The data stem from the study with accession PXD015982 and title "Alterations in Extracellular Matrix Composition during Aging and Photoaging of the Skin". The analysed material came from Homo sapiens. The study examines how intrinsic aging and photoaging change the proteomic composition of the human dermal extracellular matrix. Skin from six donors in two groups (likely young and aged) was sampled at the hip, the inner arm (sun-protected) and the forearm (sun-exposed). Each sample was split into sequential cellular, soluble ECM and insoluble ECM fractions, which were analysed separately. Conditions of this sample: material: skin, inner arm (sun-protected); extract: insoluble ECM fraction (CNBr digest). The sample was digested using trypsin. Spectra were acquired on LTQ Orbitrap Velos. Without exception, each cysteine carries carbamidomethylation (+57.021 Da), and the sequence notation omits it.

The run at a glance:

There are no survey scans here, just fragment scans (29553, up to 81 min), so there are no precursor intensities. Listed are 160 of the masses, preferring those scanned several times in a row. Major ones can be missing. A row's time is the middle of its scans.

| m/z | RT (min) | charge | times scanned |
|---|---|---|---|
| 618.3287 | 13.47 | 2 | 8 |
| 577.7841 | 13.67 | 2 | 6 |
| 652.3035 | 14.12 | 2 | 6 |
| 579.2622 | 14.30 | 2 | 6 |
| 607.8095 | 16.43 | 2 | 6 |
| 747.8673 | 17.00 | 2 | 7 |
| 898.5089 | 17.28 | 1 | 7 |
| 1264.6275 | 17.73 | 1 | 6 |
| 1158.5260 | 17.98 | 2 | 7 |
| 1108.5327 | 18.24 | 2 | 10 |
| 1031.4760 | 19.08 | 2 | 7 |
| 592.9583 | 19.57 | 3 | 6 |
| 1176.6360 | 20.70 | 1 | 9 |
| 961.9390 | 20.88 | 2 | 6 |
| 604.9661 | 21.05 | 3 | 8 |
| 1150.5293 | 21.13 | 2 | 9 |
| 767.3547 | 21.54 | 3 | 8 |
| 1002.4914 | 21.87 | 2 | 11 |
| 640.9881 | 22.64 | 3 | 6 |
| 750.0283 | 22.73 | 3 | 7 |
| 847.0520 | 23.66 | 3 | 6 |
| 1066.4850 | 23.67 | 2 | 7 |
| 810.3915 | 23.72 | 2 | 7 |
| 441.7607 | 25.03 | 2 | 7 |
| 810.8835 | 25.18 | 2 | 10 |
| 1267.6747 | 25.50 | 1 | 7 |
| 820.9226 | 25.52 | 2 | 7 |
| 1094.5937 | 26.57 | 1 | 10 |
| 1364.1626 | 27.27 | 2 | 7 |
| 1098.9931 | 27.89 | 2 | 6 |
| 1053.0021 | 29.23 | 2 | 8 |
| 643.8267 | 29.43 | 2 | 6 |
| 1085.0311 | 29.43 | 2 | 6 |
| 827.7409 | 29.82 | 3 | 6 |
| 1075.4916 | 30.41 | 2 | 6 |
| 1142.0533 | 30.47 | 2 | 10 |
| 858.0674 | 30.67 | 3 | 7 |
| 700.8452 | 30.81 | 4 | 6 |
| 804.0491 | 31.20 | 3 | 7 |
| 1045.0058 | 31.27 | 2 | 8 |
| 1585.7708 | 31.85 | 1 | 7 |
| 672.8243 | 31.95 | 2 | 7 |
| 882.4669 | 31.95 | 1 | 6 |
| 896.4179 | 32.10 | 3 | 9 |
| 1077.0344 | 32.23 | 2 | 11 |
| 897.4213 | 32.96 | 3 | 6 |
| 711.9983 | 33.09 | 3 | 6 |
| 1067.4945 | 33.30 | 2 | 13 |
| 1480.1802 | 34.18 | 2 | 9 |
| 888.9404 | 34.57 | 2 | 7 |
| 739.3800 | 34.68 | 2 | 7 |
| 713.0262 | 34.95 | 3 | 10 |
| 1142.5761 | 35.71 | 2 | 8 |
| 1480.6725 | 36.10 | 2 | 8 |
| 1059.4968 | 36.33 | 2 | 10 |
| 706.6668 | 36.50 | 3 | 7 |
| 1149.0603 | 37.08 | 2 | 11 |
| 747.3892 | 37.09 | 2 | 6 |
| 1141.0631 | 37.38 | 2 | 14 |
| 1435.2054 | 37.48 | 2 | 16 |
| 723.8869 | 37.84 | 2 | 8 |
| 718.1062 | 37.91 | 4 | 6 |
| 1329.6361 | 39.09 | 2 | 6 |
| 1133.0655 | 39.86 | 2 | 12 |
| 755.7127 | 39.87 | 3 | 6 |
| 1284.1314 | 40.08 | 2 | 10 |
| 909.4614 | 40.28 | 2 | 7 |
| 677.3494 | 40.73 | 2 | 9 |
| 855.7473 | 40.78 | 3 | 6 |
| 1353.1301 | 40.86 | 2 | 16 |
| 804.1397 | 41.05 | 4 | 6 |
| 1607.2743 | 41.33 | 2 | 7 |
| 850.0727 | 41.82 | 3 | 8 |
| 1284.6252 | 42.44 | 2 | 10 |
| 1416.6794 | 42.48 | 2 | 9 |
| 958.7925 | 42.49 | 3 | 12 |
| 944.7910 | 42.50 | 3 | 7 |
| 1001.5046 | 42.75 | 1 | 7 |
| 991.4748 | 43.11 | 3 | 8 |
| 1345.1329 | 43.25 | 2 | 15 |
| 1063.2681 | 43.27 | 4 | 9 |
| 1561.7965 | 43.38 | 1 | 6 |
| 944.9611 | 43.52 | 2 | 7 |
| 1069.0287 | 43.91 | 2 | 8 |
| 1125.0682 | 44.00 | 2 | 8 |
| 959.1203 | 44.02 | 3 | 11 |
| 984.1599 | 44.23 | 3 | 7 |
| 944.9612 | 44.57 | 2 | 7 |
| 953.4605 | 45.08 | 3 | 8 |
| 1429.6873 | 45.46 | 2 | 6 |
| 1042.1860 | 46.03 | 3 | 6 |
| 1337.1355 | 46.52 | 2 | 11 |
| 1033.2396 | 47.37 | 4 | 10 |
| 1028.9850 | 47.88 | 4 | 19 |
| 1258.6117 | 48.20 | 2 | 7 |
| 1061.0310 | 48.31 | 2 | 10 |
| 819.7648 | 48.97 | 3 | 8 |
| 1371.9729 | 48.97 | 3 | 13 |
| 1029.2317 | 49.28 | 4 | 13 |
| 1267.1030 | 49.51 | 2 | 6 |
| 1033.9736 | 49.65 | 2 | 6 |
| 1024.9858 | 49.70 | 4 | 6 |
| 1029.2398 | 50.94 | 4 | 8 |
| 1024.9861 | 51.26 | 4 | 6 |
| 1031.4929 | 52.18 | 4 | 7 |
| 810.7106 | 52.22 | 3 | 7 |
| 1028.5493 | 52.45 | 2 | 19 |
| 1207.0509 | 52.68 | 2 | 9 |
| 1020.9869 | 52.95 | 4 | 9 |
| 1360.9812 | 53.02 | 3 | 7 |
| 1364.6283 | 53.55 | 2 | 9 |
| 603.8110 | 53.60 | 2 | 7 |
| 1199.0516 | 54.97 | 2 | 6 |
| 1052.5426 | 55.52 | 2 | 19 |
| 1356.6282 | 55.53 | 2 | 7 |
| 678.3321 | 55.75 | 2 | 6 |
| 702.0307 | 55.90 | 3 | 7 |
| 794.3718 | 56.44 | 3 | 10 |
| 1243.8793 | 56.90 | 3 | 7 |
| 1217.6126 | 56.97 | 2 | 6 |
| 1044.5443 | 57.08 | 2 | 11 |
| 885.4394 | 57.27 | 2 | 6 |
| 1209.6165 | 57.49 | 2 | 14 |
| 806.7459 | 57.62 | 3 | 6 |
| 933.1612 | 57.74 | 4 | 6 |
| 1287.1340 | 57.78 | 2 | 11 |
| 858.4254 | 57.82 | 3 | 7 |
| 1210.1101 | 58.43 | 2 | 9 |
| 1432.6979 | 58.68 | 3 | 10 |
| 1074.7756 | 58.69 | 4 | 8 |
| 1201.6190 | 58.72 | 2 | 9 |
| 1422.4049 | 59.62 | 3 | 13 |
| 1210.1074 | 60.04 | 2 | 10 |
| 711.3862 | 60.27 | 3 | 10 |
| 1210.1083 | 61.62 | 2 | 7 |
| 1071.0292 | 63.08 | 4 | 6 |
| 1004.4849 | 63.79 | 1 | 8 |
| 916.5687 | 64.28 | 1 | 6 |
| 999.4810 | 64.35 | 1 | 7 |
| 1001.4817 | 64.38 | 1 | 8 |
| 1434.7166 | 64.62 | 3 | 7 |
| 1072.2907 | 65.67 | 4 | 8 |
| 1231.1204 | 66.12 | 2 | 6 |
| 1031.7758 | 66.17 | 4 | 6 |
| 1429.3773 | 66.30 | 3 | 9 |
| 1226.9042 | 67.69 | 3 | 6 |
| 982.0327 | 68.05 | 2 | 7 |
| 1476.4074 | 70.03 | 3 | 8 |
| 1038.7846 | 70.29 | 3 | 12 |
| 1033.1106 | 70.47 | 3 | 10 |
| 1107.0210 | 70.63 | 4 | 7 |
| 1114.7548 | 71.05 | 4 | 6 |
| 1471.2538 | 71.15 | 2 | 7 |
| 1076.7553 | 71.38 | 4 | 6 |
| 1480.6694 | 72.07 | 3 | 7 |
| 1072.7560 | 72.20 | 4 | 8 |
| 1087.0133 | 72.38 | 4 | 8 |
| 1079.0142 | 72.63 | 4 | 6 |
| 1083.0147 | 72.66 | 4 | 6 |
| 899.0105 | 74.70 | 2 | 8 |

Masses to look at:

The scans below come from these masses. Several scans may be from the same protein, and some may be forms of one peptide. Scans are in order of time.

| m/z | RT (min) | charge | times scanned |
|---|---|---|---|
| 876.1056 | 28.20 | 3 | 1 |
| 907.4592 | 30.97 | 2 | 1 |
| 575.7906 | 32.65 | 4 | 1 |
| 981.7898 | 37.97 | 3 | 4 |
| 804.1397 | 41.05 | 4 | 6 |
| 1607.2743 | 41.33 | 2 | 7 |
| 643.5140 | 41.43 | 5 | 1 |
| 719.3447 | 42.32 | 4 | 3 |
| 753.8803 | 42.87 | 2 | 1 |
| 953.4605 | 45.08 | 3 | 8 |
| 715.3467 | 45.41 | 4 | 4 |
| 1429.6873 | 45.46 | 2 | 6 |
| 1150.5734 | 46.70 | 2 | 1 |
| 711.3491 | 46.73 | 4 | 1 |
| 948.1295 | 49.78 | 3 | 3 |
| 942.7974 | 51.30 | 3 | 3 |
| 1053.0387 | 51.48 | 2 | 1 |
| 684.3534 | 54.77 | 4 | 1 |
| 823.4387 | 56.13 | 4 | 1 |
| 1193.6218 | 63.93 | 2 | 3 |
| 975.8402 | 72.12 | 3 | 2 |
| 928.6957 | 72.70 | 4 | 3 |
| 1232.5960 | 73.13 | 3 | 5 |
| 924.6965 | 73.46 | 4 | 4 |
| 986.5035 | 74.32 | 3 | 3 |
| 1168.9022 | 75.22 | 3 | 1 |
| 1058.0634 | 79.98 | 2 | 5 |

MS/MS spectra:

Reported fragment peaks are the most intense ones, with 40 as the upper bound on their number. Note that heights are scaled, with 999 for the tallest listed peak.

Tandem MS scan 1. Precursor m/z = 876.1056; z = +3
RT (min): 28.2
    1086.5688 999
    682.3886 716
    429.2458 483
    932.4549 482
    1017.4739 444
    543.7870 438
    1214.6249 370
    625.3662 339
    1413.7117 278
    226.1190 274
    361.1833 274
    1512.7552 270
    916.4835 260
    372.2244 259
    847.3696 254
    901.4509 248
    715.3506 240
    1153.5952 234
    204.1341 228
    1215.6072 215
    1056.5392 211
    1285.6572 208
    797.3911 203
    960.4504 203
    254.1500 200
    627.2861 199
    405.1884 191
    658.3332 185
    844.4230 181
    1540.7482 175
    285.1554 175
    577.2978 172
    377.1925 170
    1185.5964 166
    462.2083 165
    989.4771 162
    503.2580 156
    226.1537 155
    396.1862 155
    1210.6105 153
Assignments:
- y2+, 204.13
- y4+, 372.22
- y5+, 429.25
- y7+, 625.37
- y8+, 682.39
- y12+, 1086.57
- y12++, 543.79
- y14+, 1214.62
- y15+, 1285.66
- y17+, 1413.71
- b8+, 847.37
- b9+, 960.45
- b10+, 1017.47
- b17+, 1540.75
- a9+, 932.45
- a10+, 989.48
- a17+, 1512.76
- GPA internal, 226.12
- GPV internal, 254.15
- GNI internal, 285.16
- RGY internal, 377.19
- P[Oxidation]GPH internal, 405.19
- P[Oxidation]GPHG internal, 462.21
Matches:
1. GERGYP[Oxidation]GNIGPVGAAGAP[Oxidation]GPHGPVGPAGK: doubtful, 35%
From: Collagen alpha-2(I) chain (COL1A2, P08123), if the peptide is right

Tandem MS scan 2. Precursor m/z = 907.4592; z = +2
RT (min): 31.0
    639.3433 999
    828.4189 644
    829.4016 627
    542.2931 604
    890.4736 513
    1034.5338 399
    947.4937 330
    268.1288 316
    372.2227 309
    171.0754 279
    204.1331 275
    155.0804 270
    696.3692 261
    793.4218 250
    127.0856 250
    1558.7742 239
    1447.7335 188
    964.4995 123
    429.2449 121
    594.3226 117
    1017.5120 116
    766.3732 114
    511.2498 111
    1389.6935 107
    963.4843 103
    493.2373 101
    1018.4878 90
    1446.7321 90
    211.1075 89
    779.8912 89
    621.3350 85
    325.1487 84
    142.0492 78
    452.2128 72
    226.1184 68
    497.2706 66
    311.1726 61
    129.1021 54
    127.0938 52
Assignments:
- y2+, 204.13
- y4+, 372.22
- y5+, 429.24
- y6+, 542.29
- y7+, 639.34
- y8+, 696.37
- y9+, 793.42
- y10+, 890.47
- y11+, 947.49
- y12+, 1034.53
- y18+, 1558.77
- y18++, 779.89
- y19++, 828.42
- y1-H2O+, 129.10
- y12-NH3+, 1017.51
- GP-CO internal, 127.09
- GP internal, 155.08
- P[Oxidation]G internal, 171.08
- PP[Oxidation] internal, 211.11
- GPA internal, 226.12
- GPP[Oxidation] internal, 268.13
- GPP[Oxidation]G internal, 325.15
- PP[Oxidation]GPS internal, 452.21
- PP[Oxidation]GPAG internal, 493.24
Matches:
1. TGPP[Oxidation]GPSGISGPPGPP[Oxidation]GPAGK: leaning, 65%
From: Collagen alpha-2(I) chain (COL1A2, P08123), if the peptide is right

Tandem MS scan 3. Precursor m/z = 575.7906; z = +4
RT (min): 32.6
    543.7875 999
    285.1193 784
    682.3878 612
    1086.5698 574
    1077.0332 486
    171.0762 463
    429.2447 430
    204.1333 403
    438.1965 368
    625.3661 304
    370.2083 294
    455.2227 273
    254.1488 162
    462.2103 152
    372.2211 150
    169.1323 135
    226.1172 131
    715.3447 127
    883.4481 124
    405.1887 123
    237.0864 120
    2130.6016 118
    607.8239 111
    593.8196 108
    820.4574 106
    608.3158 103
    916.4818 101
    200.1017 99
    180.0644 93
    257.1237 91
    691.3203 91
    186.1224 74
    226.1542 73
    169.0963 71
Assignments: nothing assigned
Matches: unknown

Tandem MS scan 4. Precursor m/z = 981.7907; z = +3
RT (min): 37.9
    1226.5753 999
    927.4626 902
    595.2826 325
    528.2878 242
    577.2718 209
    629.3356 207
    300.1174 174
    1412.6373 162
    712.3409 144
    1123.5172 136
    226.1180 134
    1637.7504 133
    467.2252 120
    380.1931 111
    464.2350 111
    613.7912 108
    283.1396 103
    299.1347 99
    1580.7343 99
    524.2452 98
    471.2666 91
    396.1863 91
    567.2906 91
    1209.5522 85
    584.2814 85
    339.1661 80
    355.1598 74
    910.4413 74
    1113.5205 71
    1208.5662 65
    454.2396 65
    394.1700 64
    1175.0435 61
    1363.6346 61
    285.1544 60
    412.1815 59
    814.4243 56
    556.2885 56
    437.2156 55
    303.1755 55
Assignments:
- y3+, 303.18
- y5+, 471.27
- y6+, 528.29
- y7+, 629.34
- y10+, 927.46
- y10++, 464.24
- y12+, 1113.52
- y13+, 1226.58
- y13++, 613.79
- y15+, 1412.64
- y17+, 1580.73
- y18+, 1637.75
- y25++, 1175.04
- b5+, 396.19
- b6+, 467.23
- b7+, 524.25
- b8+, 595.28
- b16+, 1363.63
- y5-NH3+, 454.24
- y10-NH3+, 910.44
- y13-H2O+, 1208.57
- y13-NH3+, 1209.55
- b8-H2O+, 577.27
- a8+, 567.29
- PQ internal, 226.12
- GPQ internal, 283.14
- P[Oxidation]GQ internal, 299.13
- GEP[Oxidation] internal, 300.12
- PP[Oxidation]GA internal, 339.17
- PAGE internal, 355.16
- PGPQ internal, 380.19
- PGPQG internal, 437.22
- PGPQGF internal, 584.28
Matches:
1. GPP[Oxidation]GAAGAPGPQGFQGPAGEP[Oxidation]GEP[Oxidation]GQTGPAGAR: doubtful, 35%
From: Collagen alpha-2(I) chain (COL1A2, P08123), if the peptide is right

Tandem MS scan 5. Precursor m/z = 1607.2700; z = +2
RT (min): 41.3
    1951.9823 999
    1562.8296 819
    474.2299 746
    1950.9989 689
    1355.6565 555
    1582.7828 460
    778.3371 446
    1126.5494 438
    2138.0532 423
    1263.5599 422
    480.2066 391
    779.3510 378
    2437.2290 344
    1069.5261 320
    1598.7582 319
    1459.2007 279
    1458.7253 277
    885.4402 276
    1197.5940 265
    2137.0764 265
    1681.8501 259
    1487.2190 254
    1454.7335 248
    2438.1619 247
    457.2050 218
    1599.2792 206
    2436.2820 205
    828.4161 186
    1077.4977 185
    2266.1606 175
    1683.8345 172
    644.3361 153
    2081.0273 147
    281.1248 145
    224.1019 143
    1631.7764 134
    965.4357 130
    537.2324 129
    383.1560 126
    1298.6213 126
Assignments:
- y4+, 474.23
- y6+, 644.34
- y8+, 828.42
- y9+, 885.44
- y11+, 1069.53
- y12+, 1126.55
- y13+, 1197.59
- y14+, 1298.62
- y15+, 1355.66
- y16+, 1454.73
- y18+, 1582.78
- y19+, 1681.85
- y22+, 1951.00
- y24+, 2137.08
- b9+, 778.34
- b12+, 1077.50
- b14+, 1263.56
- b18+, 1631.78
- y4-NH3+, 457.21
- b3-H2O+, 224.10
- b4-H2O+, 281.12
- precursor-NH3++, 1598.76
- P[Oxidation]GPD internal, 383.16
- PP[Oxidation]GPD internal, 480.21
- PP[Oxidation]GPDG internal, 537.23
Matches:
1. GPSGPP[Oxidation]GPDGNKGEP[Oxidation]GVVGAVGTAGPSGPSGLP[Oxidation]GER: doubtful, 35%
From: Collagen alpha-2(I) chain (COL1A2, P08123), if the peptide is right

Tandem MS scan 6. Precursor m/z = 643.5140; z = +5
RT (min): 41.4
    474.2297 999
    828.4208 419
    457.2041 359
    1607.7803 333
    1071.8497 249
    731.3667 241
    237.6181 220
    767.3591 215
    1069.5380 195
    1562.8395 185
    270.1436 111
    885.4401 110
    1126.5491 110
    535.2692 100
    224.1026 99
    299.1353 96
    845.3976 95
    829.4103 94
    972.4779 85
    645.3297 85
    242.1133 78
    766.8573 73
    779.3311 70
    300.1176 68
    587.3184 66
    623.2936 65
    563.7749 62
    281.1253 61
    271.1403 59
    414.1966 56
Assignments:
- y4+, 474.23
- y4++, 237.62
- y5+, 587.32
- y7+, 731.37
- y8+, 828.42
- y9+, 885.44
- y10+, 972.48
- y11+, 1069.54
- y11++, 535.27
- y12+, 1126.55
- y12++, 563.77
- b3+, 242.11
- b4+, 299.14
- b17++, 766.86
- y4-NH3+, 457.20
- b3-H2O+, 224.10
- b4-H2O+, 281.13
- a4+, 271.14
- precursor+++, 1071.85
- P[Oxidation]GV internal, 270.14
- GEP[Oxidation] internal, 300.12
Matches:
1. GPSGPP[Oxidation]GPDGNKGEP[Oxidation]GVVGAVGTAGPSGPSGLP[Oxidation]GER: doubtful, 30%
From: Collagen alpha-2(I) chain (COL1A2, P08123), if the peptide is right

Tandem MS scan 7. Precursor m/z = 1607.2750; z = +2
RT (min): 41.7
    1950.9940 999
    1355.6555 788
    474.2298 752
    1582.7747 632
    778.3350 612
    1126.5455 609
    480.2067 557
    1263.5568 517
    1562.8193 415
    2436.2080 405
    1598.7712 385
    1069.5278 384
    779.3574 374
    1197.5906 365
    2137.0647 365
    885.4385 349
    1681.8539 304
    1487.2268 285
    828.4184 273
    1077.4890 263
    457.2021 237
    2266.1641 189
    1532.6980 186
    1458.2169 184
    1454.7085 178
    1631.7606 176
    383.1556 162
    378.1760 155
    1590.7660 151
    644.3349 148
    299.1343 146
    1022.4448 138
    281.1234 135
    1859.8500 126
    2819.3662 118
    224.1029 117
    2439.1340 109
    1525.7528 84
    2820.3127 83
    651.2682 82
Assignments:
- y4+, 474.23
- y6+, 644.33
- y8+, 828.42
- y9+, 885.44
- y11+, 1069.53
- y12+, 1126.55
- y13+, 1197.59
- y15+, 1355.66
- y16+, 1454.71
- y17+, 1525.75
- y18+, 1582.77
- y19+, 1681.85
- y22+, 1950.99
- y24+, 2137.06
- y27+, 2436.21
- y32++, 1458.22
- b4+, 299.13
- b9+, 778.34
- b12+, 1077.49
- b14+, 1263.56
- b17+, 1532.70
- b18+, 1631.76
- y4-NH3+, 457.20
- b3-H2O+, 224.10
- b4-H2O+, 281.12
- b5-H2O+, 378.18
- precursor-NH3++, 1598.77
- P[Oxidation]GPD internal, 383.16
- PP[Oxidation]GPD internal, 480.21
Matches:
1. GPSGPP[Oxidation]GPDGNKGEP[Oxidation]GVVGAVGTAGPSGPSGLP[Oxidation]GER: doubtful, 35%
From: Collagen alpha-2(I) chain (COL1A2, P08123), if the peptide is right

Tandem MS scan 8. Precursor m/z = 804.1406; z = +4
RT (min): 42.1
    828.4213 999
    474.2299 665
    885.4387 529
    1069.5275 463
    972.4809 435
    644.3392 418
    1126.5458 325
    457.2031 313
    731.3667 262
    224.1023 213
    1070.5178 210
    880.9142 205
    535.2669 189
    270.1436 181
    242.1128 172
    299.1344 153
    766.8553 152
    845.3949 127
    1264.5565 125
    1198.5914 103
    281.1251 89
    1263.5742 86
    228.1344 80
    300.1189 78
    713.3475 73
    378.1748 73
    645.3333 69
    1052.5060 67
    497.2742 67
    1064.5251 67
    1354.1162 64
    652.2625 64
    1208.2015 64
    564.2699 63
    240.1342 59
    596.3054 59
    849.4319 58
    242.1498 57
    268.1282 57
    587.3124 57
Assignments:
- y4+, 474.23
- y5+, 587.31
- y6+, 644.34
- y7+, 731.37
- y8+, 828.42
- y9+, 885.44
- y10+, 972.48
- y11+, 1069.53
- y11++, 535.27
- y12+, 1126.55
- b3+, 242.11
- b4+, 299.13
- b17++, 766.86
- y4-NH3+, 457.20
- y11-NH3+, 1052.51
- b3-H2O+, 224.10
- b4-H2O+, 281.13
- b5-H2O+, 378.17
- VGA internal, 228.13
- GPP[Oxidation] internal, 268.13
- P[Oxidation]GV internal, 270.14
- GEP[Oxidation] internal, 300.12
- P[Oxidation]GVVGA internal, 497.27
Matches:
1. GPSGPP[Oxidation]GPDGNKGEP[Oxidation]GVVGAVGTAGPSGPSGLP[Oxidation]GER: doubtful, 35%
From: Collagen alpha-2(I) chain (COL1A2, P08123), if the peptide is right

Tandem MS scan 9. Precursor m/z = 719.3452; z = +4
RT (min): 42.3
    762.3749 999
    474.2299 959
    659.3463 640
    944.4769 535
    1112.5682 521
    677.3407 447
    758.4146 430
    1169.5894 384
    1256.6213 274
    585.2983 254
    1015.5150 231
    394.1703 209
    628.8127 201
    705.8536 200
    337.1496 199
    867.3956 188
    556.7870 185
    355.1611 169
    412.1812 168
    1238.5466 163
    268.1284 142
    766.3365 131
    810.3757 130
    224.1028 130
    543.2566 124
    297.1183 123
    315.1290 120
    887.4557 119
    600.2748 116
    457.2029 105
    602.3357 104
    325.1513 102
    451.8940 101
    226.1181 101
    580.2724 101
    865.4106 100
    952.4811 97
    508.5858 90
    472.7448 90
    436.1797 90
Assignments:
- y4+, 474.23
- y6+, 659.35
- y7+, 758.41
- y8+, 887.46
- y9+, 944.48
- y9++, 472.74
- y10+, 1015.52
- y11+, 1112.57
- y11++, 556.79
- y12+, 1169.59
- y12++, 585.30
- y13+, 1256.62
- y13++, 628.81
- y14++, 677.34
- y14+++, 451.89
- y15++, 705.85
- y16++, 762.37
- y16+++, 508.59
- b3+, 315.13
- b13+, 1238.55
- y4-NH3+, 457.20
- b3-H2O+, 297.12
- GPA internal, 226.12
- GPP[Oxidation] internal, 268.13
- GPP[Oxidation]G internal, 325.15
- P[Oxidation]GPS internal, 355.16
- EQGP internal, 412.18
- PP[Oxidation]GFQ internal, 543.26
- PP[Oxidation]GFQG internal, 600.27
Matches:
1. GEQGPP[Oxidation]GPP[Oxidation]GFQGLP[Oxidation]GPSGPAGEVGKP[Oxidation]GER: tentative, 55%
From: Collagen alpha-2(I) chain (COL1A2, P08123), if the peptide is right

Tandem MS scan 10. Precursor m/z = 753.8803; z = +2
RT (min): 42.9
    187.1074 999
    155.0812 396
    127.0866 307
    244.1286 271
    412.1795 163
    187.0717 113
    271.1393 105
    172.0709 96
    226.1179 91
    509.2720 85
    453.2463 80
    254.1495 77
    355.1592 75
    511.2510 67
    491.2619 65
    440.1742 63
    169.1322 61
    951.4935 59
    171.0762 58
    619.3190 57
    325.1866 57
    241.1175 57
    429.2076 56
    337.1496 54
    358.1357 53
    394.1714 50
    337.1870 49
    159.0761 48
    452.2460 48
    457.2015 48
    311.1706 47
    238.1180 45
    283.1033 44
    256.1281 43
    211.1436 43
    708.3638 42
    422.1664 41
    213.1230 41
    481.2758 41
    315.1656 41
Assignments:
- y2+, 187.11
- y3+, 244.13
- y4+, 315.17
- y12+, 951.49
- b2+, 187.07
- b4+, 358.14
- b5+, 457.20
- y3-H2O+, 226.12
- b3-H2O+, 283.10
- b5-NH3+, 440.17
- a2+, 159.08
- a5+, 429.21
- GP-CO internal, 127.09
- GP internal, 155.08
- NG internal, 172.07
- GPT-H2O internal, 238.12
- VGP internal, 254.15
- GPT internal, 256.13
- NGV internal, 271.14
- GPVG internal, 311.17
- PVGA internal, 325.19
- PTGPV internal, 452.25
- PVGAAG internal, 453.25
- PTGPVG internal, 509.27
Matches:
1. GENGVVGPTGPVGAAGPA: fairly confident, 90%
From: Collagen alpha-2(I) chain (COL1A2, P08123)

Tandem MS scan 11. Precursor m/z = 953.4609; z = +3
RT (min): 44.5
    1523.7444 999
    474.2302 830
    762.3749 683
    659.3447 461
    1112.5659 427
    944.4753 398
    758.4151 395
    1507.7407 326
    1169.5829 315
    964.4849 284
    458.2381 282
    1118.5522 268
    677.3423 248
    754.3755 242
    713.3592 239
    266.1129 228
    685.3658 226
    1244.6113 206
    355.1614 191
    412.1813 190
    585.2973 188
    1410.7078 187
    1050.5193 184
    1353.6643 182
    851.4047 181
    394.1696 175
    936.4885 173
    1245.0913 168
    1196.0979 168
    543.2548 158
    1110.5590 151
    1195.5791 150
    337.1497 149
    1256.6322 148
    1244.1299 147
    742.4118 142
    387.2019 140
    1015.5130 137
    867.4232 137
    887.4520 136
Assignments:
- y4+, 474.23
- y6+, 659.34
- y7+, 758.42
- y8+, 887.45
- y9+, 944.48
- y10+, 1015.51
- y11+, 1112.57
- y12+, 1169.58
- y12++, 585.30
- y13+, 1256.63
- y14+, 1353.66
- y14++, 677.34
- y15+, 1410.71
- y16+, 1523.74
- y16++, 762.37
- y23++, 1118.55
- y25++, 1195.58
- y26++, 1244.13
- P[Oxidation]GPS internal, 355.16
- EQGP internal, 412.18
- PP[Oxidation]GFQ internal, 543.25
Matches:
1. GEQGPPGPP[Oxidation]GFQGLP[Oxidation]GPSGPAGEVGKP[Oxidation]GER: tentative, 40%
2. GEQGPP[Oxidation]GPPGFQGLP[Oxidation]GPSGPAGEVGKP[Oxidation]GER: doubtful, 25%
From: Collagen alpha-2(I) chain (COL1A2, P08123), if the peptide is right

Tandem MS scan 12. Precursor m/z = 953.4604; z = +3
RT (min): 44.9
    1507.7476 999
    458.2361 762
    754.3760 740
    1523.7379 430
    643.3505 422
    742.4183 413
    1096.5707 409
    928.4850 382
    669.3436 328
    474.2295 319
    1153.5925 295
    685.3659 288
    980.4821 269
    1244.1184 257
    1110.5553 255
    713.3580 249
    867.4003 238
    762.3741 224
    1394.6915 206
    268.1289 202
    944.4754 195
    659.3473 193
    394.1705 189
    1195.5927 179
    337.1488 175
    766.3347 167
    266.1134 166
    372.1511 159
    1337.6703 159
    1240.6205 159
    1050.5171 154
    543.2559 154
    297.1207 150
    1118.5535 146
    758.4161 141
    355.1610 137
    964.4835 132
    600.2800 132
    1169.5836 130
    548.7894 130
Assignments: nothing assigned
Matches: unassigned

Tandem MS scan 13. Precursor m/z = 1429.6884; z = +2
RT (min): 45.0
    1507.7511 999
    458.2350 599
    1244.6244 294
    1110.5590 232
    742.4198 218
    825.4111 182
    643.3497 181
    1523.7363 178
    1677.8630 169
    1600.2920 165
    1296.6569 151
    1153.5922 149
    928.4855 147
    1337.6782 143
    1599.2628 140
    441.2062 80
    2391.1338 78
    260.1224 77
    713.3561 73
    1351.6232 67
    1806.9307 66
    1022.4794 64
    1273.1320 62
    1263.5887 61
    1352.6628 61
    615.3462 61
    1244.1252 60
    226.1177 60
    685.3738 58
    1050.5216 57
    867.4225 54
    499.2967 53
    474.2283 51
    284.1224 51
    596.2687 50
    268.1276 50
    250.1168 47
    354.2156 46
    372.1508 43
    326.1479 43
Assignments:
- y4+, 458.24
- y6+, 643.35
- y7+, 742.42
- y9+, 928.49
- y12+, 1153.59
- y14+, 1337.68
- y16+, 1507.75
- y18+, 1677.86
- y23++, 1110.56
- y26++, 1244.13
- b4+, 372.15
- b14+, 1351.62
- y4-NH3+, 441.21
- GPA internal, 226.12
- GPP[Oxidation] internal, 268.13
- PGE internal, 284.12
Matches:
1. GEQGPP[Oxidation]GPP[Oxidation]GFQGLP[Oxidation]GPSGPAGEVGKPGER: doubtful, 35%
From: Collagen alpha-2(I) chain (COL1A2, P08123), if the peptide is right

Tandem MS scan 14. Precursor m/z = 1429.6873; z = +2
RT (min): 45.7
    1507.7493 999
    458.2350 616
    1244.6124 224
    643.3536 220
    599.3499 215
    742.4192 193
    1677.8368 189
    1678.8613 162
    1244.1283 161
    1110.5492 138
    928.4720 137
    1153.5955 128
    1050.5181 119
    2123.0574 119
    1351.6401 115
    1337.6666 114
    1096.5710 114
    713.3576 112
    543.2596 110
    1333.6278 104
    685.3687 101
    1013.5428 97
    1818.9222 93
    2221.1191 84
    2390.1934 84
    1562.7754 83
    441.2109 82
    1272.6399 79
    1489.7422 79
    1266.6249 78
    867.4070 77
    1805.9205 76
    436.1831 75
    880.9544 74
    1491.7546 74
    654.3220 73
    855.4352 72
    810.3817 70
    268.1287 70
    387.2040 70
Assignments:
- y4+, 458.24
- y6+, 643.35
- y7+, 742.42
- y9+, 928.47
- y11+, 1096.57
- y12+, 1153.60
- y14+, 1337.67
- y16+, 1507.75
- y18+, 1677.84
- y19+, 1805.92
- y22+, 2123.06
- y23++, 1110.55
- y25+, 2390.19
- y26++, 1244.13
- y27++, 1272.64
- b14+, 1351.64
- y4-NH3+, 441.21
- y16-H2O+, 1489.74
- b14-H2O+, 1333.63
- GPP[Oxidation] internal, 268.13
- PP[Oxidation]GFQ internal, 543.26
Matches:
1. GEQGPP[Oxidation]GPP[Oxidation]GFQGLP[Oxidation]GPSGPAGEVGKPGER: leaning, 70%
From: Collagen alpha-2(I) chain (COL1A2, P08123), if the peptide is right

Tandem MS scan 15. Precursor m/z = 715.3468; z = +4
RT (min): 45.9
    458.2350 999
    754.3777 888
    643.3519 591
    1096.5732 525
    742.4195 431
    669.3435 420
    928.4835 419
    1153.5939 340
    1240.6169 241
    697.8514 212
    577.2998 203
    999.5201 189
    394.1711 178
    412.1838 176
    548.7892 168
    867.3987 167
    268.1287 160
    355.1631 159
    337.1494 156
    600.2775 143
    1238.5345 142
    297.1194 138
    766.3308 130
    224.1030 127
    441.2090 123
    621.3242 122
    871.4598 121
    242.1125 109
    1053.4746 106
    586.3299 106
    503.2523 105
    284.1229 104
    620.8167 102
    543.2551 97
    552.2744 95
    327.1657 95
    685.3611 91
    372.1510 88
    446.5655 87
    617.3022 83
Assignments:
- y4+, 458.24
- y5+, 586.33
- y6+, 643.35
- y7+, 742.42
- y8+, 871.46
- y9+, 928.48
- y10+, 999.52
- y11+, 1096.57
- y11++, 548.79
- y12+, 1153.59
- y12++, 577.30
- y13+, 1240.62
- y13++, 620.82
- y14++, 669.34
- y14+++, 446.57
- y15++, 697.85
- y16++, 754.38
- y16+++, 503.25
- b4+, 372.15
- b13+, 1238.53
- y4-NH3+, 441.21
- b3-H2O+, 297.12
- GPS-H2O internal, 224.10
- GPS internal, 242.11
- GPP[Oxidation] internal, 268.13
- PGE internal, 284.12
- P[Oxidation]GPS internal, 355.16
- EQGP internal, 412.18
- PP[Oxidation]GFQ internal, 543.26
- PP[Oxidation]GFQG internal, 600.28
- y13++ iso1, 621.32
Matches:
1. GEQGPP[Oxidation]GPP[Oxidation]GFQGLP[Oxidation]GPSGPAGEVGKPGER: tentative, 60%
From: Collagen alpha-2(I) chain (COL1A2, P08123), if the peptide is right

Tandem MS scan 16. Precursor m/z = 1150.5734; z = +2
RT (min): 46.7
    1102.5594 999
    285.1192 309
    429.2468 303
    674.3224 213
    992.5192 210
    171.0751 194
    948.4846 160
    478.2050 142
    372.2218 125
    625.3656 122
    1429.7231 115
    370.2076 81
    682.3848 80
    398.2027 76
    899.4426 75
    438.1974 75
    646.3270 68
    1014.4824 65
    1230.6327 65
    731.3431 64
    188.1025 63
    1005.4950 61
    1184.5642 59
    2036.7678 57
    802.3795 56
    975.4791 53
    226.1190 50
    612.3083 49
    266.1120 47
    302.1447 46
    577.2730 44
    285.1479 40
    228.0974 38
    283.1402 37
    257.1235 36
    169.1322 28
Assignments: nothing assigned
Matches: no confident match

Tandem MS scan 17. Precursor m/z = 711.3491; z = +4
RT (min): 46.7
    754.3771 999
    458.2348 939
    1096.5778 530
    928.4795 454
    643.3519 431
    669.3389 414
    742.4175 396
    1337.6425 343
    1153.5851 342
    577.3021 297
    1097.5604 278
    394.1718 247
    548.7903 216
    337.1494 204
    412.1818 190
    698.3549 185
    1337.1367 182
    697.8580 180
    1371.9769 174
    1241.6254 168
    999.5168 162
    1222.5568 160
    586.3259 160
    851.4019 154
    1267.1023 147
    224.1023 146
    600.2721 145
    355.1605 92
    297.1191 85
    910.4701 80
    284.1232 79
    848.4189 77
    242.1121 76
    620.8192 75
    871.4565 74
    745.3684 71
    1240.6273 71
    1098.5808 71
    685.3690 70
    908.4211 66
Assignments:
- y4+, 458.23
- y5+, 586.33
- y6+, 643.35
- y7+, 742.42
- y8+, 871.46
- y9+, 928.48
- y10+, 999.52
- y11+, 1096.58
- y11++, 548.79
- y12+, 1153.59
- y12++, 577.30
- y13+, 1240.63
- y13++, 620.82
- y14++, 669.34
- y15++, 697.86
- y16++, 754.38
- b13+, 1222.56
- b27++, 1241.63
- y9-H2O+, 910.47
- y16-H2O++, 745.37
- b3-H2O+, 297.12
- GPS-H2O internal, 224.10
- GPS internal, 242.11
- PGE internal, 284.12
- P[Oxidation]GPS internal, 355.16
- EQGP internal, 412.18
- y15++ iso1, 698.35
Matches:
1. GEQGPPGPP[Oxidation]GFQGLP[Oxidation]GPSGPAGEVGKPGER: doubtful, 35%
2. GEQGPP[Oxidation]GPPGFQGLP[Oxidation]GPSGPAGEVGKPGER: doubtful, 35%
From: Collagen alpha-2(I) chain (COL1A2, P08123), if the peptide is right

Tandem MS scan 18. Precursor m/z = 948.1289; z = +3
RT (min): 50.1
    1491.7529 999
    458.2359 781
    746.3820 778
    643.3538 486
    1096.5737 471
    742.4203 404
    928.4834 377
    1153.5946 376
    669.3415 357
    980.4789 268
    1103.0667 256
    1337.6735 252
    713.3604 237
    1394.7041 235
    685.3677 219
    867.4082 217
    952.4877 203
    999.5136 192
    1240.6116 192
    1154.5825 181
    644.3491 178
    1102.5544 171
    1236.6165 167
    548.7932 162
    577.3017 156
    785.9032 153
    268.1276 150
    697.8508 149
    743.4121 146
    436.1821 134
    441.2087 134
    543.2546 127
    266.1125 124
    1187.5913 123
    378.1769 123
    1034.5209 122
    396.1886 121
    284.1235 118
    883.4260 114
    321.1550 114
Assignments:
- y4+, 458.24
- y6+, 643.35
- y7+, 742.42
- y9+, 928.48
- y10+, 999.51
- y11+, 1096.57
- y11++, 548.79
- y12+, 1153.59
- y12++, 577.30
- y13+, 1240.61
- y14+, 1337.67
- y14++, 669.34
- y15+, 1394.70
- y15++, 697.85
- y16+, 1491.75
- y16++, 746.38
- y23++, 1102.55
- y25++, 1187.59
- y4-NH3+, 441.21
- PGE-H2O internal, 266.11
- GPP[Oxidation] internal, 268.13
- PGE internal, 284.12
- QGPP[Oxidation] internal, 396.19
- PP[Oxidation]GFQ internal, 543.25
Matches:
1. GEQGPP[Oxidation]GPP[Oxidation]GFQGLPGPSGPAGEVGKPGER: doubtful, 35%
From: Collagen alpha-2(I) chain (COL1A2, P08123), if the peptide is right

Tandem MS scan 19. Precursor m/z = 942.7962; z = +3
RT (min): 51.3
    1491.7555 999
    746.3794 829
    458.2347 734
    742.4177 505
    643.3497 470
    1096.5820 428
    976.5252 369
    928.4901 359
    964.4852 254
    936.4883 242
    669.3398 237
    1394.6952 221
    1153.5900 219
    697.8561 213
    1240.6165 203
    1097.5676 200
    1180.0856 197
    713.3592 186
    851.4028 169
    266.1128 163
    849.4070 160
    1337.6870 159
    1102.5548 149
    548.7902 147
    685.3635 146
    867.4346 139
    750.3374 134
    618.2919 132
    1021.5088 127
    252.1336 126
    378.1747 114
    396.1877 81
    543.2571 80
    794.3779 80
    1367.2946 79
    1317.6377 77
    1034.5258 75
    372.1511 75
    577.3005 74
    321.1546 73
Assignments:
- y4+, 458.23
- y6+, 643.35
- y7+, 742.42
- y9+, 928.49
- y11+, 1096.58
- y11++, 548.79
- y12+, 1153.59
- y12++, 577.30
- y13+, 1240.62
- y14+, 1337.69
- y14++, 669.34
- y15+, 1394.70
- y15++, 697.86
- y16+, 1491.76
- y16++, 746.38
- y23++, 1102.55
- b4+, 372.15
- b14-H2O+, 1317.64
- GPP internal, 252.13
- PGPSG internal, 396.19
- PP[Oxidation]GFQ internal, 543.26
Matches:
1. GEQGPPGPP[Oxidation]GFQGLPGPSGPAGEVGKPGER: doubtful, 35%
From: Collagen alpha-2(I) chain (COL1A2, P08123), if the peptide is right

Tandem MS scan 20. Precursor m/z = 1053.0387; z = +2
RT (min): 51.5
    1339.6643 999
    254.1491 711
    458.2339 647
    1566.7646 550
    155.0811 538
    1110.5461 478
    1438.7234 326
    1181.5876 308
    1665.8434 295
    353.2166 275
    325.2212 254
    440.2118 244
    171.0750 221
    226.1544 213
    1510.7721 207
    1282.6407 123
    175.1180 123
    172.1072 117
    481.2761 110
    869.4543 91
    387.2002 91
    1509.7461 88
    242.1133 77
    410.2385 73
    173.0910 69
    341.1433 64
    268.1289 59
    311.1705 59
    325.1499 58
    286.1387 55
Assignments:
- y1+, 175.12
- y4+, 458.23
- y9+, 869.45
- y12+, 1110.55
- y13+, 1181.59
- y14+, 1282.64
- y15+, 1339.66
- y16+, 1438.72
- y17+, 1509.75
- y18+, 1566.76
- y19+, 1665.84
- b4+, 341.14
- b5+, 440.21
- PG internal, 155.08
- TA internal, 173.09
- GPS internal, 242.11
- PGV internal, 254.15
- PGVV internal, 353.22
- PGVVG internal, 410.24
- PGVVGA internal, 481.28
Matches:
1. GEPGVVGAVGTAGPSGPSGLPGER: confident, 99%
From: Collagen alpha-2(I) chain (COL1A2, P08123)

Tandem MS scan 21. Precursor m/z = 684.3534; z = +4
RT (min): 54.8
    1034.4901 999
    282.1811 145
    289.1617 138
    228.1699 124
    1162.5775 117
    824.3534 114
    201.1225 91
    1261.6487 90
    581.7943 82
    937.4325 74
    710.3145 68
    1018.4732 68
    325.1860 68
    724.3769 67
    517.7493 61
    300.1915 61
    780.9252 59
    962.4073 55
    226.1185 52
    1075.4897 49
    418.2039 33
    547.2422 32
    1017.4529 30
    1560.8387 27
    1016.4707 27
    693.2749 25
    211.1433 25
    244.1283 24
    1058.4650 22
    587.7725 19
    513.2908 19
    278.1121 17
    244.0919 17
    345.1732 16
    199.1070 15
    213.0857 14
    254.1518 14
Assignments:
- y2+, 289.16
- y3+, 418.20
- y4+, 547.24
- y5+, 710.31
- y6+, 824.35
- y7+, 937.43
- y8+, 1034.49
- y8++, 517.75
- y9+, 1162.58
- y9++, 581.79
- y10+, 1261.65
- y12++, 724.38
- y13+, 1560.84
- y13++, 780.93
- b2+, 201.12
- b9+, 1018.47
- b10+, 1075.49
- b11++, 587.77
- y5-NH3+, 693.27
- y8-H2O+, 1016.47
- y8-NH3+, 1017.45
- b10-NH3+, 1058.47
- PL internal, 211.14
- VK internal, 228.17
- NE internal, 244.09
- DK internal, 244.13
- NY internal, 278.11
- VLS-H2O internal, 282.18
- VLS internal, 300.19
- PLN internal, 325.19
Matches:
1. ISTDKETNEGVLSVVKPLNYEENR: confident, 99%
From: Desmocollin-3 (DSC3, Q14574)

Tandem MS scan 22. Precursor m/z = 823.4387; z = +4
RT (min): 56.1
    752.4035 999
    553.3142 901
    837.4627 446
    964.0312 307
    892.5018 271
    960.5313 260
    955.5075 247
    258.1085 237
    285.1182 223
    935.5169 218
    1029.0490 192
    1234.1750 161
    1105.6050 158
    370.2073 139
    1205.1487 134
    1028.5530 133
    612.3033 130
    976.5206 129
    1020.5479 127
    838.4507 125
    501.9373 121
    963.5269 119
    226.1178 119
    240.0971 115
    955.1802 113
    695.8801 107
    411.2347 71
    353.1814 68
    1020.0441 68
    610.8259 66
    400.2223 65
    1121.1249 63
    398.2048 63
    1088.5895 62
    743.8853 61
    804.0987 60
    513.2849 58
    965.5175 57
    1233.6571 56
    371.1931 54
Assignments:
- y10+, 892.50
- y12+, 1105.61
- y12++, 553.31
- y13++, 610.83
- y15++, 695.88
- y16++, 752.40
- y16+++, 501.94
- y18++, 837.46
- y20++, 935.52
- y21++, 964.03
- y22++, 1028.55
- y24++, 1121.12
- y26++, 1205.15
- y27++, 1233.66
- y31+++, 955.18
- y12-NH3+, 1088.59
- y16-NH3++, 743.89
- y21-NH3++, 955.51
- y22-NH3++, 1020.04
- GPA internal, 226.12
- P[Oxidation]GS-H2O internal, 240.10
- P[Oxidation]GS internal, 258.11
- P[Oxidation]GN internal, 285.12
- LP[Oxidation]GS internal, 371.19
- P[Oxidation]GNI internal, 398.20
- y22-NH3++ iso1, 1020.55
- y22++ iso1, 1029.05
Matches:
1. GLP[Oxidation]GSP[Oxidation]GNIGPAGKEGPVGLP[Oxidation]GIDGRPGPIGPAGAR: doubtful, 35%
From: Collagen alpha-2(I) chain (COL1A2, P08123), if the peptide is right

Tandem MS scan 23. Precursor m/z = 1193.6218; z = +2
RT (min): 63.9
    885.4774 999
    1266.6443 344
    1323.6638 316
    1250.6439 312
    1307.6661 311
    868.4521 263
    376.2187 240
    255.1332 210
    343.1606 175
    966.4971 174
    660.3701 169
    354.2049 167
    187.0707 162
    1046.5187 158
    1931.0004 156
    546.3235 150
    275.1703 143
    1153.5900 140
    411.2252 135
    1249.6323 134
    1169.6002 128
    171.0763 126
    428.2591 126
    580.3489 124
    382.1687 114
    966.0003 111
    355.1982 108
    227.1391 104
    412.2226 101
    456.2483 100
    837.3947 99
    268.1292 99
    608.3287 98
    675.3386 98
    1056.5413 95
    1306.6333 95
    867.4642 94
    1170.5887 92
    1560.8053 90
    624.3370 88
Assignments:
- y3+, 275.17
- y4+, 376.22
- y6+, 546.32
- y7+, 660.37
- y10+, 885.48
- y12+, 1056.54
- y13+, 1153.59
- y14+, 1250.64
- y15+, 1307.67
- y18+, 1560.81
- y22+, 1931.00
- y22++, 966.00
- b2+, 187.07
- b4+, 343.16
- b5+, 456.25
- y10-H2O+, 867.46
- y10-NH3+, 868.45
- b3-H2O+, 268.13
- P[Oxidation]G internal, 171.08
- LP[Oxidation] internal, 227.14
- LSGP internal, 355.20
- y22++ iso1, 966.50
Matches:
1. GEVGLP[Oxidation]GLSGPVGPPGNPGANGLTGAK: leaning, 70%
2. GEVGLPGLSGPVGPP[Oxidation]GNPGANGLTGAK: doubtful, 5%
From: Collagen alpha-2(I) chain (COL1A2, P08123), if the peptide is right

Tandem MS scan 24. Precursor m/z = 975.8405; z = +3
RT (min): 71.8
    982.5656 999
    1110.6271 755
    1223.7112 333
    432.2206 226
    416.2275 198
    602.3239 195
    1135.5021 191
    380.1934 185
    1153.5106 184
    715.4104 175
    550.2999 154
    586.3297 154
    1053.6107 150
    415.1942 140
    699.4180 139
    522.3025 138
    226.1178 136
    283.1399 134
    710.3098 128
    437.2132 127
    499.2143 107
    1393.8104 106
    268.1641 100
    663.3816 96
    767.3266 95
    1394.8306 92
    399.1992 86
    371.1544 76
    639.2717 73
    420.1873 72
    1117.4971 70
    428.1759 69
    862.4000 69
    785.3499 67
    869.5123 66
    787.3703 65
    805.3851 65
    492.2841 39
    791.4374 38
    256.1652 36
Assignments:
- y4+, 416.23
- y6+, 586.33
- y7+, 699.42
- y9+, 869.51
- y10+, 982.57
- y11+, 1053.61
- y12+, 1110.63
- y13+, 1223.71
- y15+, 1393.81
- b5+, 428.18
- b6+, 499.21
- b10+, 785.35
- b14+, 1153.51
- y4-NH3+, 399.20
- b8-H2O+, 639.27
- b9-H2O+, 710.31
- b10-H2O+, 767.33
- b14-H2O+, 1135.50
- PQ internal, 226.12
- GLP internal, 268.16
- GPQ internal, 283.14
- PSGE internal, 371.15
- PGPQ internal, 380.19
- PGPQG internal, 437.21
- PGPQGL internal, 550.30
Matches:
1. GPSGEAGTAGPP[Oxidation]GTPGPQGLLGAP[Oxidation]GILGLPGSR: doubtful, 30%
From: Collagen alpha-2(I) chain (COL1A2, P08123), if the peptide is right

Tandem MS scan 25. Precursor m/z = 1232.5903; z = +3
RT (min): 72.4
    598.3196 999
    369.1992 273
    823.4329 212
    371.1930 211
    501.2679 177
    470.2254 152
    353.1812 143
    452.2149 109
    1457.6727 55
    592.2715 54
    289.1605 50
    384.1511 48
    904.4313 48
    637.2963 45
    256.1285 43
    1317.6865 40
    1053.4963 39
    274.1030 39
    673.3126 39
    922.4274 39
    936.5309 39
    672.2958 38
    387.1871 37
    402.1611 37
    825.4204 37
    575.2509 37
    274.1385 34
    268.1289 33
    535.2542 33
Assignments:
- y4+, 501.27
- y5+, 598.32
- y7+, 823.43
- y11+, 1317.69
- b3+, 274.10
- b5+, 402.16
- b11+, 922.43
- y3-NH3+, 387.19
- b5-H2O+, 384.15
- b8-H2O+, 637.30
- PSA internal, 256.13
- GPP[Oxidation] internal, 268.13
- PPSA internal, 353.18
- PPQE internal, 452.21
- P[Oxidation]P[Oxidation]GPPG internal, 535.25
- PSAGFD internal, 575.25
Matches:
1. TGDAGPVGPP[Oxidation]GP[Oxidation]P[Oxidation]GPPGPPGPPSAGFDFSFLPQPPQEK: doubtful, 30%
From: Collagen alpha-1(I) chain (COL1A1, P02452), if the peptide is right

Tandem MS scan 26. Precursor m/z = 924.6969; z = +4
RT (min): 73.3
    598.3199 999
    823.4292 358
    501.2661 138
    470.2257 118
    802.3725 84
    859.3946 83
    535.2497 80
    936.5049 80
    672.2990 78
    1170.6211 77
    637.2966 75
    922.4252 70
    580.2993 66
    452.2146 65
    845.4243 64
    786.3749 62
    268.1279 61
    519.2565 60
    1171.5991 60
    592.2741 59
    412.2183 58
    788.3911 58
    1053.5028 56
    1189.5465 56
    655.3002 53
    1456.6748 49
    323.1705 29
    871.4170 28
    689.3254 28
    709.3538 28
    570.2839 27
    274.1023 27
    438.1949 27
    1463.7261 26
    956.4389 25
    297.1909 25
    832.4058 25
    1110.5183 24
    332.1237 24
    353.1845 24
Assignments:
- y4+, 501.27
- y5+, 598.32
- y7+, 823.43
- y7++, 412.22
- y8+, 936.50
- y10+, 1170.62
- b3+, 274.10
- b8+, 655.30
- b11+, 922.43
- b14+, 1189.55
- b17+, 1456.67
- y5-H2O+, 580.30
- y6-NH3+, 709.35
- y15-H2O++, 845.42
- b8-H2O+, 637.30
- GPP[Oxidation] internal, 268.13
- PQP internal, 323.17
- P[Oxidation]GP[Oxidation]PG internal, 438.19
- PPQE internal, 452.21
- PGP[Oxidation]PGP internal, 519.26
- PP[Oxidation]GP[Oxidation]PG internal, 535.25
Matches:
1. TGDAGPVGPP[Oxidation]GP[Oxidation]PGP[Oxidation]PGPPGPPSAGFDFSFLPQPPQEK: doubtful, 10%
2. TGDAGPVGP[Oxidation]PGPP[Oxidation]GP[Oxidation]PGPPGPPSAGFDFSFLPQPPQEK: doubtful, 10%
3. TGDAGPVGP[Oxidation]PGP[Oxidation]PGPP[Oxidation]GPPGPPSAGFDFSFLPQPPQEK: doubtful, 10%
From: Collagen alpha-1(I) chain (COL1A1, P02452), if the peptide is right

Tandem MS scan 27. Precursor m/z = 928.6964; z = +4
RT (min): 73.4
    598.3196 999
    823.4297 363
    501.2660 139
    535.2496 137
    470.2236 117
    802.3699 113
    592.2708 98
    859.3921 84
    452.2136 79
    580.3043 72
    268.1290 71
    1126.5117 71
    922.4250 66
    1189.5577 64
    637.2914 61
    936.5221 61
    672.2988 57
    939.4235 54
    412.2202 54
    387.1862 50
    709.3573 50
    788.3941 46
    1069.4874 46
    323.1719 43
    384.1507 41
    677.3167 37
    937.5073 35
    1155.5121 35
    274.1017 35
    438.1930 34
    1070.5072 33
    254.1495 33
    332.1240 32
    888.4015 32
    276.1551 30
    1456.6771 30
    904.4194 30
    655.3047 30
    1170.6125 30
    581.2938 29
Assignments:
- y2+, 276.16
- y4+, 501.27
- y5+, 598.32
- y7+, 823.43
- y7++, 412.22
- y8+, 936.52
- y10+, 1170.61
- b3+, 274.10
- b8+, 655.30
- b11+, 922.43
- b14+, 1189.56
- b17+, 1456.68
- y3-NH3+, 387.19
- y5-H2O+, 580.30
- y5-NH3+, 581.29
- y6-NH3+, 709.36
- b5-H2O+, 384.15
- b8-H2O+, 637.29
- b11-H2O+, 904.42
- GPV internal, 254.15
- GPP[Oxidation] internal, 268.13
- PQP internal, 323.17
- PPQE internal, 452.21
- PP[Oxidation]GPP[Oxidation]G internal, 535.25
Matches:
1. TGDAGPVGPP[Oxidation]GPP[Oxidation]GPP[Oxidation]GP[Oxidation]PGPPSAGFDFSFLPQPPQEK: doubtful, 15%
2. TGDAGPVGPP[Oxidation]GPP[Oxidation]GP[Oxidation]PGPP[Oxidation]GPPSAGFDFSFLPQPPQEK: doubtful, 15%
From: Collagen alpha-1(I) chain (COL1A1, P02452), if the peptide is right

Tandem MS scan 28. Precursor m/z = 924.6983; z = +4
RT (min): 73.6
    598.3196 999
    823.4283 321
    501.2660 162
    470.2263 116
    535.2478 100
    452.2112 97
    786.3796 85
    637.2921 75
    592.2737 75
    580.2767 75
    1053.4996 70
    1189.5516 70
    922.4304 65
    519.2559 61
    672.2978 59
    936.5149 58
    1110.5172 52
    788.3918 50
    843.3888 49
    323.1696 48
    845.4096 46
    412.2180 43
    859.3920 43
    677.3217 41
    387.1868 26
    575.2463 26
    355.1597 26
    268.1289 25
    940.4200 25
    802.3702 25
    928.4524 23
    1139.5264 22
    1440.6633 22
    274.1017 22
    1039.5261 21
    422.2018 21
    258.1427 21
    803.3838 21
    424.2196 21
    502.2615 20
Assignments:
- y4+, 501.27
- y5+, 598.32
- y7+, 823.43
- y7++, 412.22
- y8+, 936.51
- b3+, 274.10
- b11+, 922.43
- b14+, 1189.55
- b17+, 1440.66
- y2-H2O+, 258.14
- y3-NH3+, 387.19
- y15-H2O++, 845.41
- b7-H2O+, 580.28
- b8-H2O+, 637.29
- GPP[Oxidation] internal, 268.13
- PQP internal, 323.17
- PQE internal, 355.16
- PPQE internal, 452.21
- P[Oxidation]PGPPG internal, 519.26
- PP[Oxidation]GP[Oxidation]PG internal, 535.25
- PQPPQE internal, 677.32
Matches:
1. TGDAGPVGPP[Oxidation]GP[Oxidation]PGPPGPPGPP[Oxidation]SAGFDFSFLPQPPQEK: doubtful, 10%
2. TGDAGPVGP[Oxidation]PGPP[Oxidation]GPPGPPGPP[Oxidation]SAGFDFSFLPQPPQEK: doubtful, 10%
3. TGDAGPVGP[Oxidation]PGP[Oxidation]PGPPGPP[Oxidation]GPPSAGFDFSFLPQPPQEK: doubtful, 10%
From: Collagen alpha-1(I) chain (COL1A1, P02452), if the peptide is right

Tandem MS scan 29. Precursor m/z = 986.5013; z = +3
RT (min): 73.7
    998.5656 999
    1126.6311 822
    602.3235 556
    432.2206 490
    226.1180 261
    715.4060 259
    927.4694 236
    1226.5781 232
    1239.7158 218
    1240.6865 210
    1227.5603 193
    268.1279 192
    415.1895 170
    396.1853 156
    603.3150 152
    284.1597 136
Assignments:
- y4+, 432.22
- y6+, 602.32
- y7+, 715.41
- y10+, 998.57
- y12+, 1126.63
- y13+, 1239.72
- y4-NH3+, 415.19
- PQ internal, 226.12
- GPP[Oxidation] internal, 268.13
- P[Oxidation]GI internal, 284.16
- P[Oxidation]GPQ internal, 396.19
Matches:
1. GPSGEAGTAGPP[Oxidation]GTP[Oxidation]GPQGLLGAP[Oxidation]GILGLP[Oxidation]GSR: doubtful, 30%
From: Collagen alpha-2(I) chain (COL1A2, P08123), if the peptide is right

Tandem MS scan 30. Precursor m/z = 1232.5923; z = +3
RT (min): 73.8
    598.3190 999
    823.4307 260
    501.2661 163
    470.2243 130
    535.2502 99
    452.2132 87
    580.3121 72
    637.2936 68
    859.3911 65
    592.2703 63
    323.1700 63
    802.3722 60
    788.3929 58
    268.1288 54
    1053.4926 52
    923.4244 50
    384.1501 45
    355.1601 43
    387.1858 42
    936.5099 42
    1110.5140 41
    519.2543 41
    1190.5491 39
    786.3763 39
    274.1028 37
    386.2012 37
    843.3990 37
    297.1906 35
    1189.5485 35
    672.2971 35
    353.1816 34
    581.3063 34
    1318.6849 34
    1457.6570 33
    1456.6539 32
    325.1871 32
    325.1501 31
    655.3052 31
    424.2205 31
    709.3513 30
Assignments:
- y4+, 501.27
- y5+, 598.32
- y7+, 823.43
- y8+, 936.51
- b3+, 274.10
- b8+, 655.31
- b14+, 1189.55
- y3-H2O+, 386.20
- y3-NH3+, 387.19
- y5-H2O+, 580.31
- y6-NH3+, 709.35
- b5-H2O+, 384.15
- b8-H2O+, 637.29
- GPP[Oxidation] internal, 268.13
- PQP internal, 323.17
- GPP[Oxidation]G internal, 325.15
- AGPV internal, 325.19
- PPSA internal, 353.18
- PQE internal, 355.16
- PPQE internal, 452.21
- PGPP[Oxidation]GP internal, 519.25
- PP[Oxidation]GP[Oxidation]PG internal, 535.25
- b14+ iso1, 1190.55
Matches:
1. TGDAGPVGPP[Oxidation]GP[Oxidation]PGPP[Oxidation]GPPGPPSAGFDFSFLPQPPQEK: doubtful, 10%
2. TGDAGPVGPPGP[Oxidation]P[Oxidation]GPP[Oxidation]GPPGPPSAGFDFSFLPQPPQEK: doubtful, 10%
3. TGDAGPVGP[Oxidation]P[Oxidation]GPPGPP[Oxidation]GPPGPPSAGFDFSFLPQPPQEK: doubtful, 10%
4. TGDAGPVGP[Oxidation]PGPP[Oxidation]GPP[Oxidation]GPPGPPSAGFDFSFLPQPPQEK: doubtful, 10%
From: Collagen alpha-1(I) chain (COL1A1, P02452), if the peptide is right

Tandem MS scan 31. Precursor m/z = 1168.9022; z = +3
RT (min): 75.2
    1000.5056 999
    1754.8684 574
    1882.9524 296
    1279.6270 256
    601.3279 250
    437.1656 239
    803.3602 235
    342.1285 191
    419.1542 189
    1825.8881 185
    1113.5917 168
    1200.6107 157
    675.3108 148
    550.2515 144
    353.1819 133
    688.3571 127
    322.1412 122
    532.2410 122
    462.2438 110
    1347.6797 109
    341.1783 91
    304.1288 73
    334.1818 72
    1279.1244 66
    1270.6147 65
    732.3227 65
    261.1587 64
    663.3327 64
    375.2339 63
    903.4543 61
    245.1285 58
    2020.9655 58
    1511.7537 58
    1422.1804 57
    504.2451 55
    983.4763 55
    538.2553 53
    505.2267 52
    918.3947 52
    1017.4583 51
Assignments:
- y3+, 375.23
- y5+, 601.33
- y6+, 688.36
- y8+, 903.45
- y9+, 1000.51
- y10+, 1113.59
- y11+, 1200.61
- y12+, 1347.68
- y15+, 1754.87
- y16+, 1825.89
- y17+, 1882.95
- y23++, 1279.12
- b3+, 322.14
- b4+, 437.17
- b5+, 550.25
- b6+, 663.33
- y2-NH3+, 245.13
- y9-NH3+, 983.48
- y23-NH3++, 1270.61
- b3-H2O+, 304.13
- b4-H2O+, 419.15
- b5-H2O+, 532.24
- PDE internal, 342.13
- PVHGA internal, 462.24
- PDEPVH internal, 675.31
Matches:
1. GYTDILAVDPDEPVHGAPFYFSLPNTSPEISR: confident, 99%
From: Desmocollin-3 (DSC3, Q14574)

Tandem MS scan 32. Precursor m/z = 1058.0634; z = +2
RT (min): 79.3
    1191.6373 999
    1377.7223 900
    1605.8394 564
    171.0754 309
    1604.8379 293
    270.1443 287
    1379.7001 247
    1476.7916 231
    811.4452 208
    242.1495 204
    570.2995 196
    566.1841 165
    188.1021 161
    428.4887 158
Assignments: nothing assigned
Matches: no reliable match

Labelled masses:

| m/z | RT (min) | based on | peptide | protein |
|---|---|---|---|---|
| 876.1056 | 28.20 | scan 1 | GERGYP[Oxidation]GNIGPVGAAGAP[Oxidation]GPHGPVGPAGK (only a guess) | COL1A2, if the peptide is right |
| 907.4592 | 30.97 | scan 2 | TGPP[Oxidation]GPSGISGPPGPP[Oxidation]GPAGK (uncertain) | COL1A2, if the peptide is right |
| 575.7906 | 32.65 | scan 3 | unassigned | - |
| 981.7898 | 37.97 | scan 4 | GPP[Oxidation]GAAGAPGPQGFQGPAGEP[Oxidation]GEP[Oxidation]GQTGPAGAR (only a guess) | COL1A2, if the peptide is right |
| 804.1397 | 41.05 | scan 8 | GPSGPP[Oxidation]GPDGNKGEP[Oxidation]GVVGAVGTAGPSGPSGLP[Oxidation]GER (only a guess) | COL1A2, if the peptide is right |
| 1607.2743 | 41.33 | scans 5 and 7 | GPSGPP[Oxidation]GPDGNKGEP[Oxidation]GVVGAVGTAGPSGPSGLP[Oxidation]GER (only a guess) | COL1A2, if the peptide is right |
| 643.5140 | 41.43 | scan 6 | GPSGPP[Oxidation]GPDGNKGEP[Oxidation]GVVGAVGTAGPSGPSGLP[Oxidation]GER (only a guess) | COL1A2, if the peptide is right |
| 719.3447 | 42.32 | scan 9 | GEQGPP[Oxidation]GPP[Oxidation]GFQGLP[Oxidation]GPSGPAGEVGKP[Oxidation]GER (uncertain) | COL1A2, if the peptide is right |
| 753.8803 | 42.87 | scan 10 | GENGVVGPTGPVGAAGPA | COL1A2 |
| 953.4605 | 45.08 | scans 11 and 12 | GEQGPPGPP[Oxidation]GFQGLP[Oxidation]GPSGPAGEVGKP[Oxidation]GER (only a guess) | COL1A2, if the peptide is right |
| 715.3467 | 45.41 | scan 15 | GEQGPP[Oxidation]GPP[Oxidation]GFQGLP[Oxidation]GPSGPAGEVGKPGER (uncertain) | COL1A2, if the peptide is right |
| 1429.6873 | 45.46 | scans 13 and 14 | GEQGPP[Oxidation]GPP[Oxidation]GFQGLP[Oxidation]GPSGPAGEVGKPGER (uncertain) | COL1A2, if the peptide is right |
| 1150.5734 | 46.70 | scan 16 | unassigned | - |
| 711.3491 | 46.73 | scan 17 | GEQGPPGPP[Oxidation]GFQGLP[Oxidation]GPSGPAGEVGKPGER (only a guess) | COL1A2, if the peptide is right |
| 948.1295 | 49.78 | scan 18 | GEQGPP[Oxidation]GPP[Oxidation]GFQGLPGPSGPAGEVGKPGER (only a guess) | COL1A2, if the peptide is right |
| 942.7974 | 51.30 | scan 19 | GEQGPPGPP[Oxidation]GFQGLPGPSGPAGEVGKPGER (only a guess) | COL1A2, if the peptide is right |
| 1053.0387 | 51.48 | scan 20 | GEPGVVGAVGTAGPSGPSGLPGER | COL1A2 |
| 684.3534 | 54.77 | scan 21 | ISTDKETNEGVLSVVKPLNYEENR | DSC3 |
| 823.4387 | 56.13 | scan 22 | GLP[Oxidation]GSP[Oxidation]GNIGPAGKEGPVGLP[Oxidation]GIDGRPGPIGPAGAR (only a guess) | COL1A2, if the peptide is right |
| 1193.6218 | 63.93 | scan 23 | GEVGLP[Oxidation]GLSGPVGPPGNPGANGLTGAK (uncertain) | COL1A2, if the peptide is right |
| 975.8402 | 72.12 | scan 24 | GPSGEAGTAGPP[Oxidation]GTPGPQGLLGAP[Oxidation]GILGLPGSR (only a guess) | COL1A2, if the peptide is right |
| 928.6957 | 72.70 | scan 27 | TGDAGPVGPP[Oxidation]GPP[Oxidation]GPP[Oxidation]GP[Oxidation]PGPPSAGFDFSFLPQPPQEK (only a guess) | COL1A1, if the peptide is right |
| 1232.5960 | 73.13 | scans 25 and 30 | TGDAGPVGPP[Oxidation]GP[Oxidation]P[Oxidation]GPPGPPGPPSAGFDFSFLPQPPQEK (only a guess) | COL1A1, if the peptide is right |
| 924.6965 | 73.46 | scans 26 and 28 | TGDAGPVGPP[Oxidation]GP[Oxidation]PGP[Oxidation]PGPPGPPSAGFDFSFLPQPPQEK (only a guess) | COL1A1, if the peptide is right |
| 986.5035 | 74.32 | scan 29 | GPSGEAGTAGPP[Oxidation]GTP[Oxidation]GPQGLLGAP[Oxidation]GILGLP[Oxidation]GSR (only a guess) | COL1A2, if the peptide is right |
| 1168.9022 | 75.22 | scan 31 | GYTDILAVDPDEPVHGAPFYFSLPNTSPEISR | DSC3 |
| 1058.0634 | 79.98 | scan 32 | unassigned | - |

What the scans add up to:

- Scans 10 and 20: 2 peptides of Collagen alpha-2(I) chain (COL1A2, P08123). These scans cover residues 622-645 and 748-765 of its 1366 residues. Scans 1, 2, 4, 5, 6, 7, 8, 9, 11, 13, 14, 15, 17, 18, 19, 22, 23, 24 and 29 may belong here too.
- Scans 21 and 31: 2 peptides of Desmocollin-3 (DSC3, Q14574). These scans cover residues 406-429 and 590-621 of its 896 residues.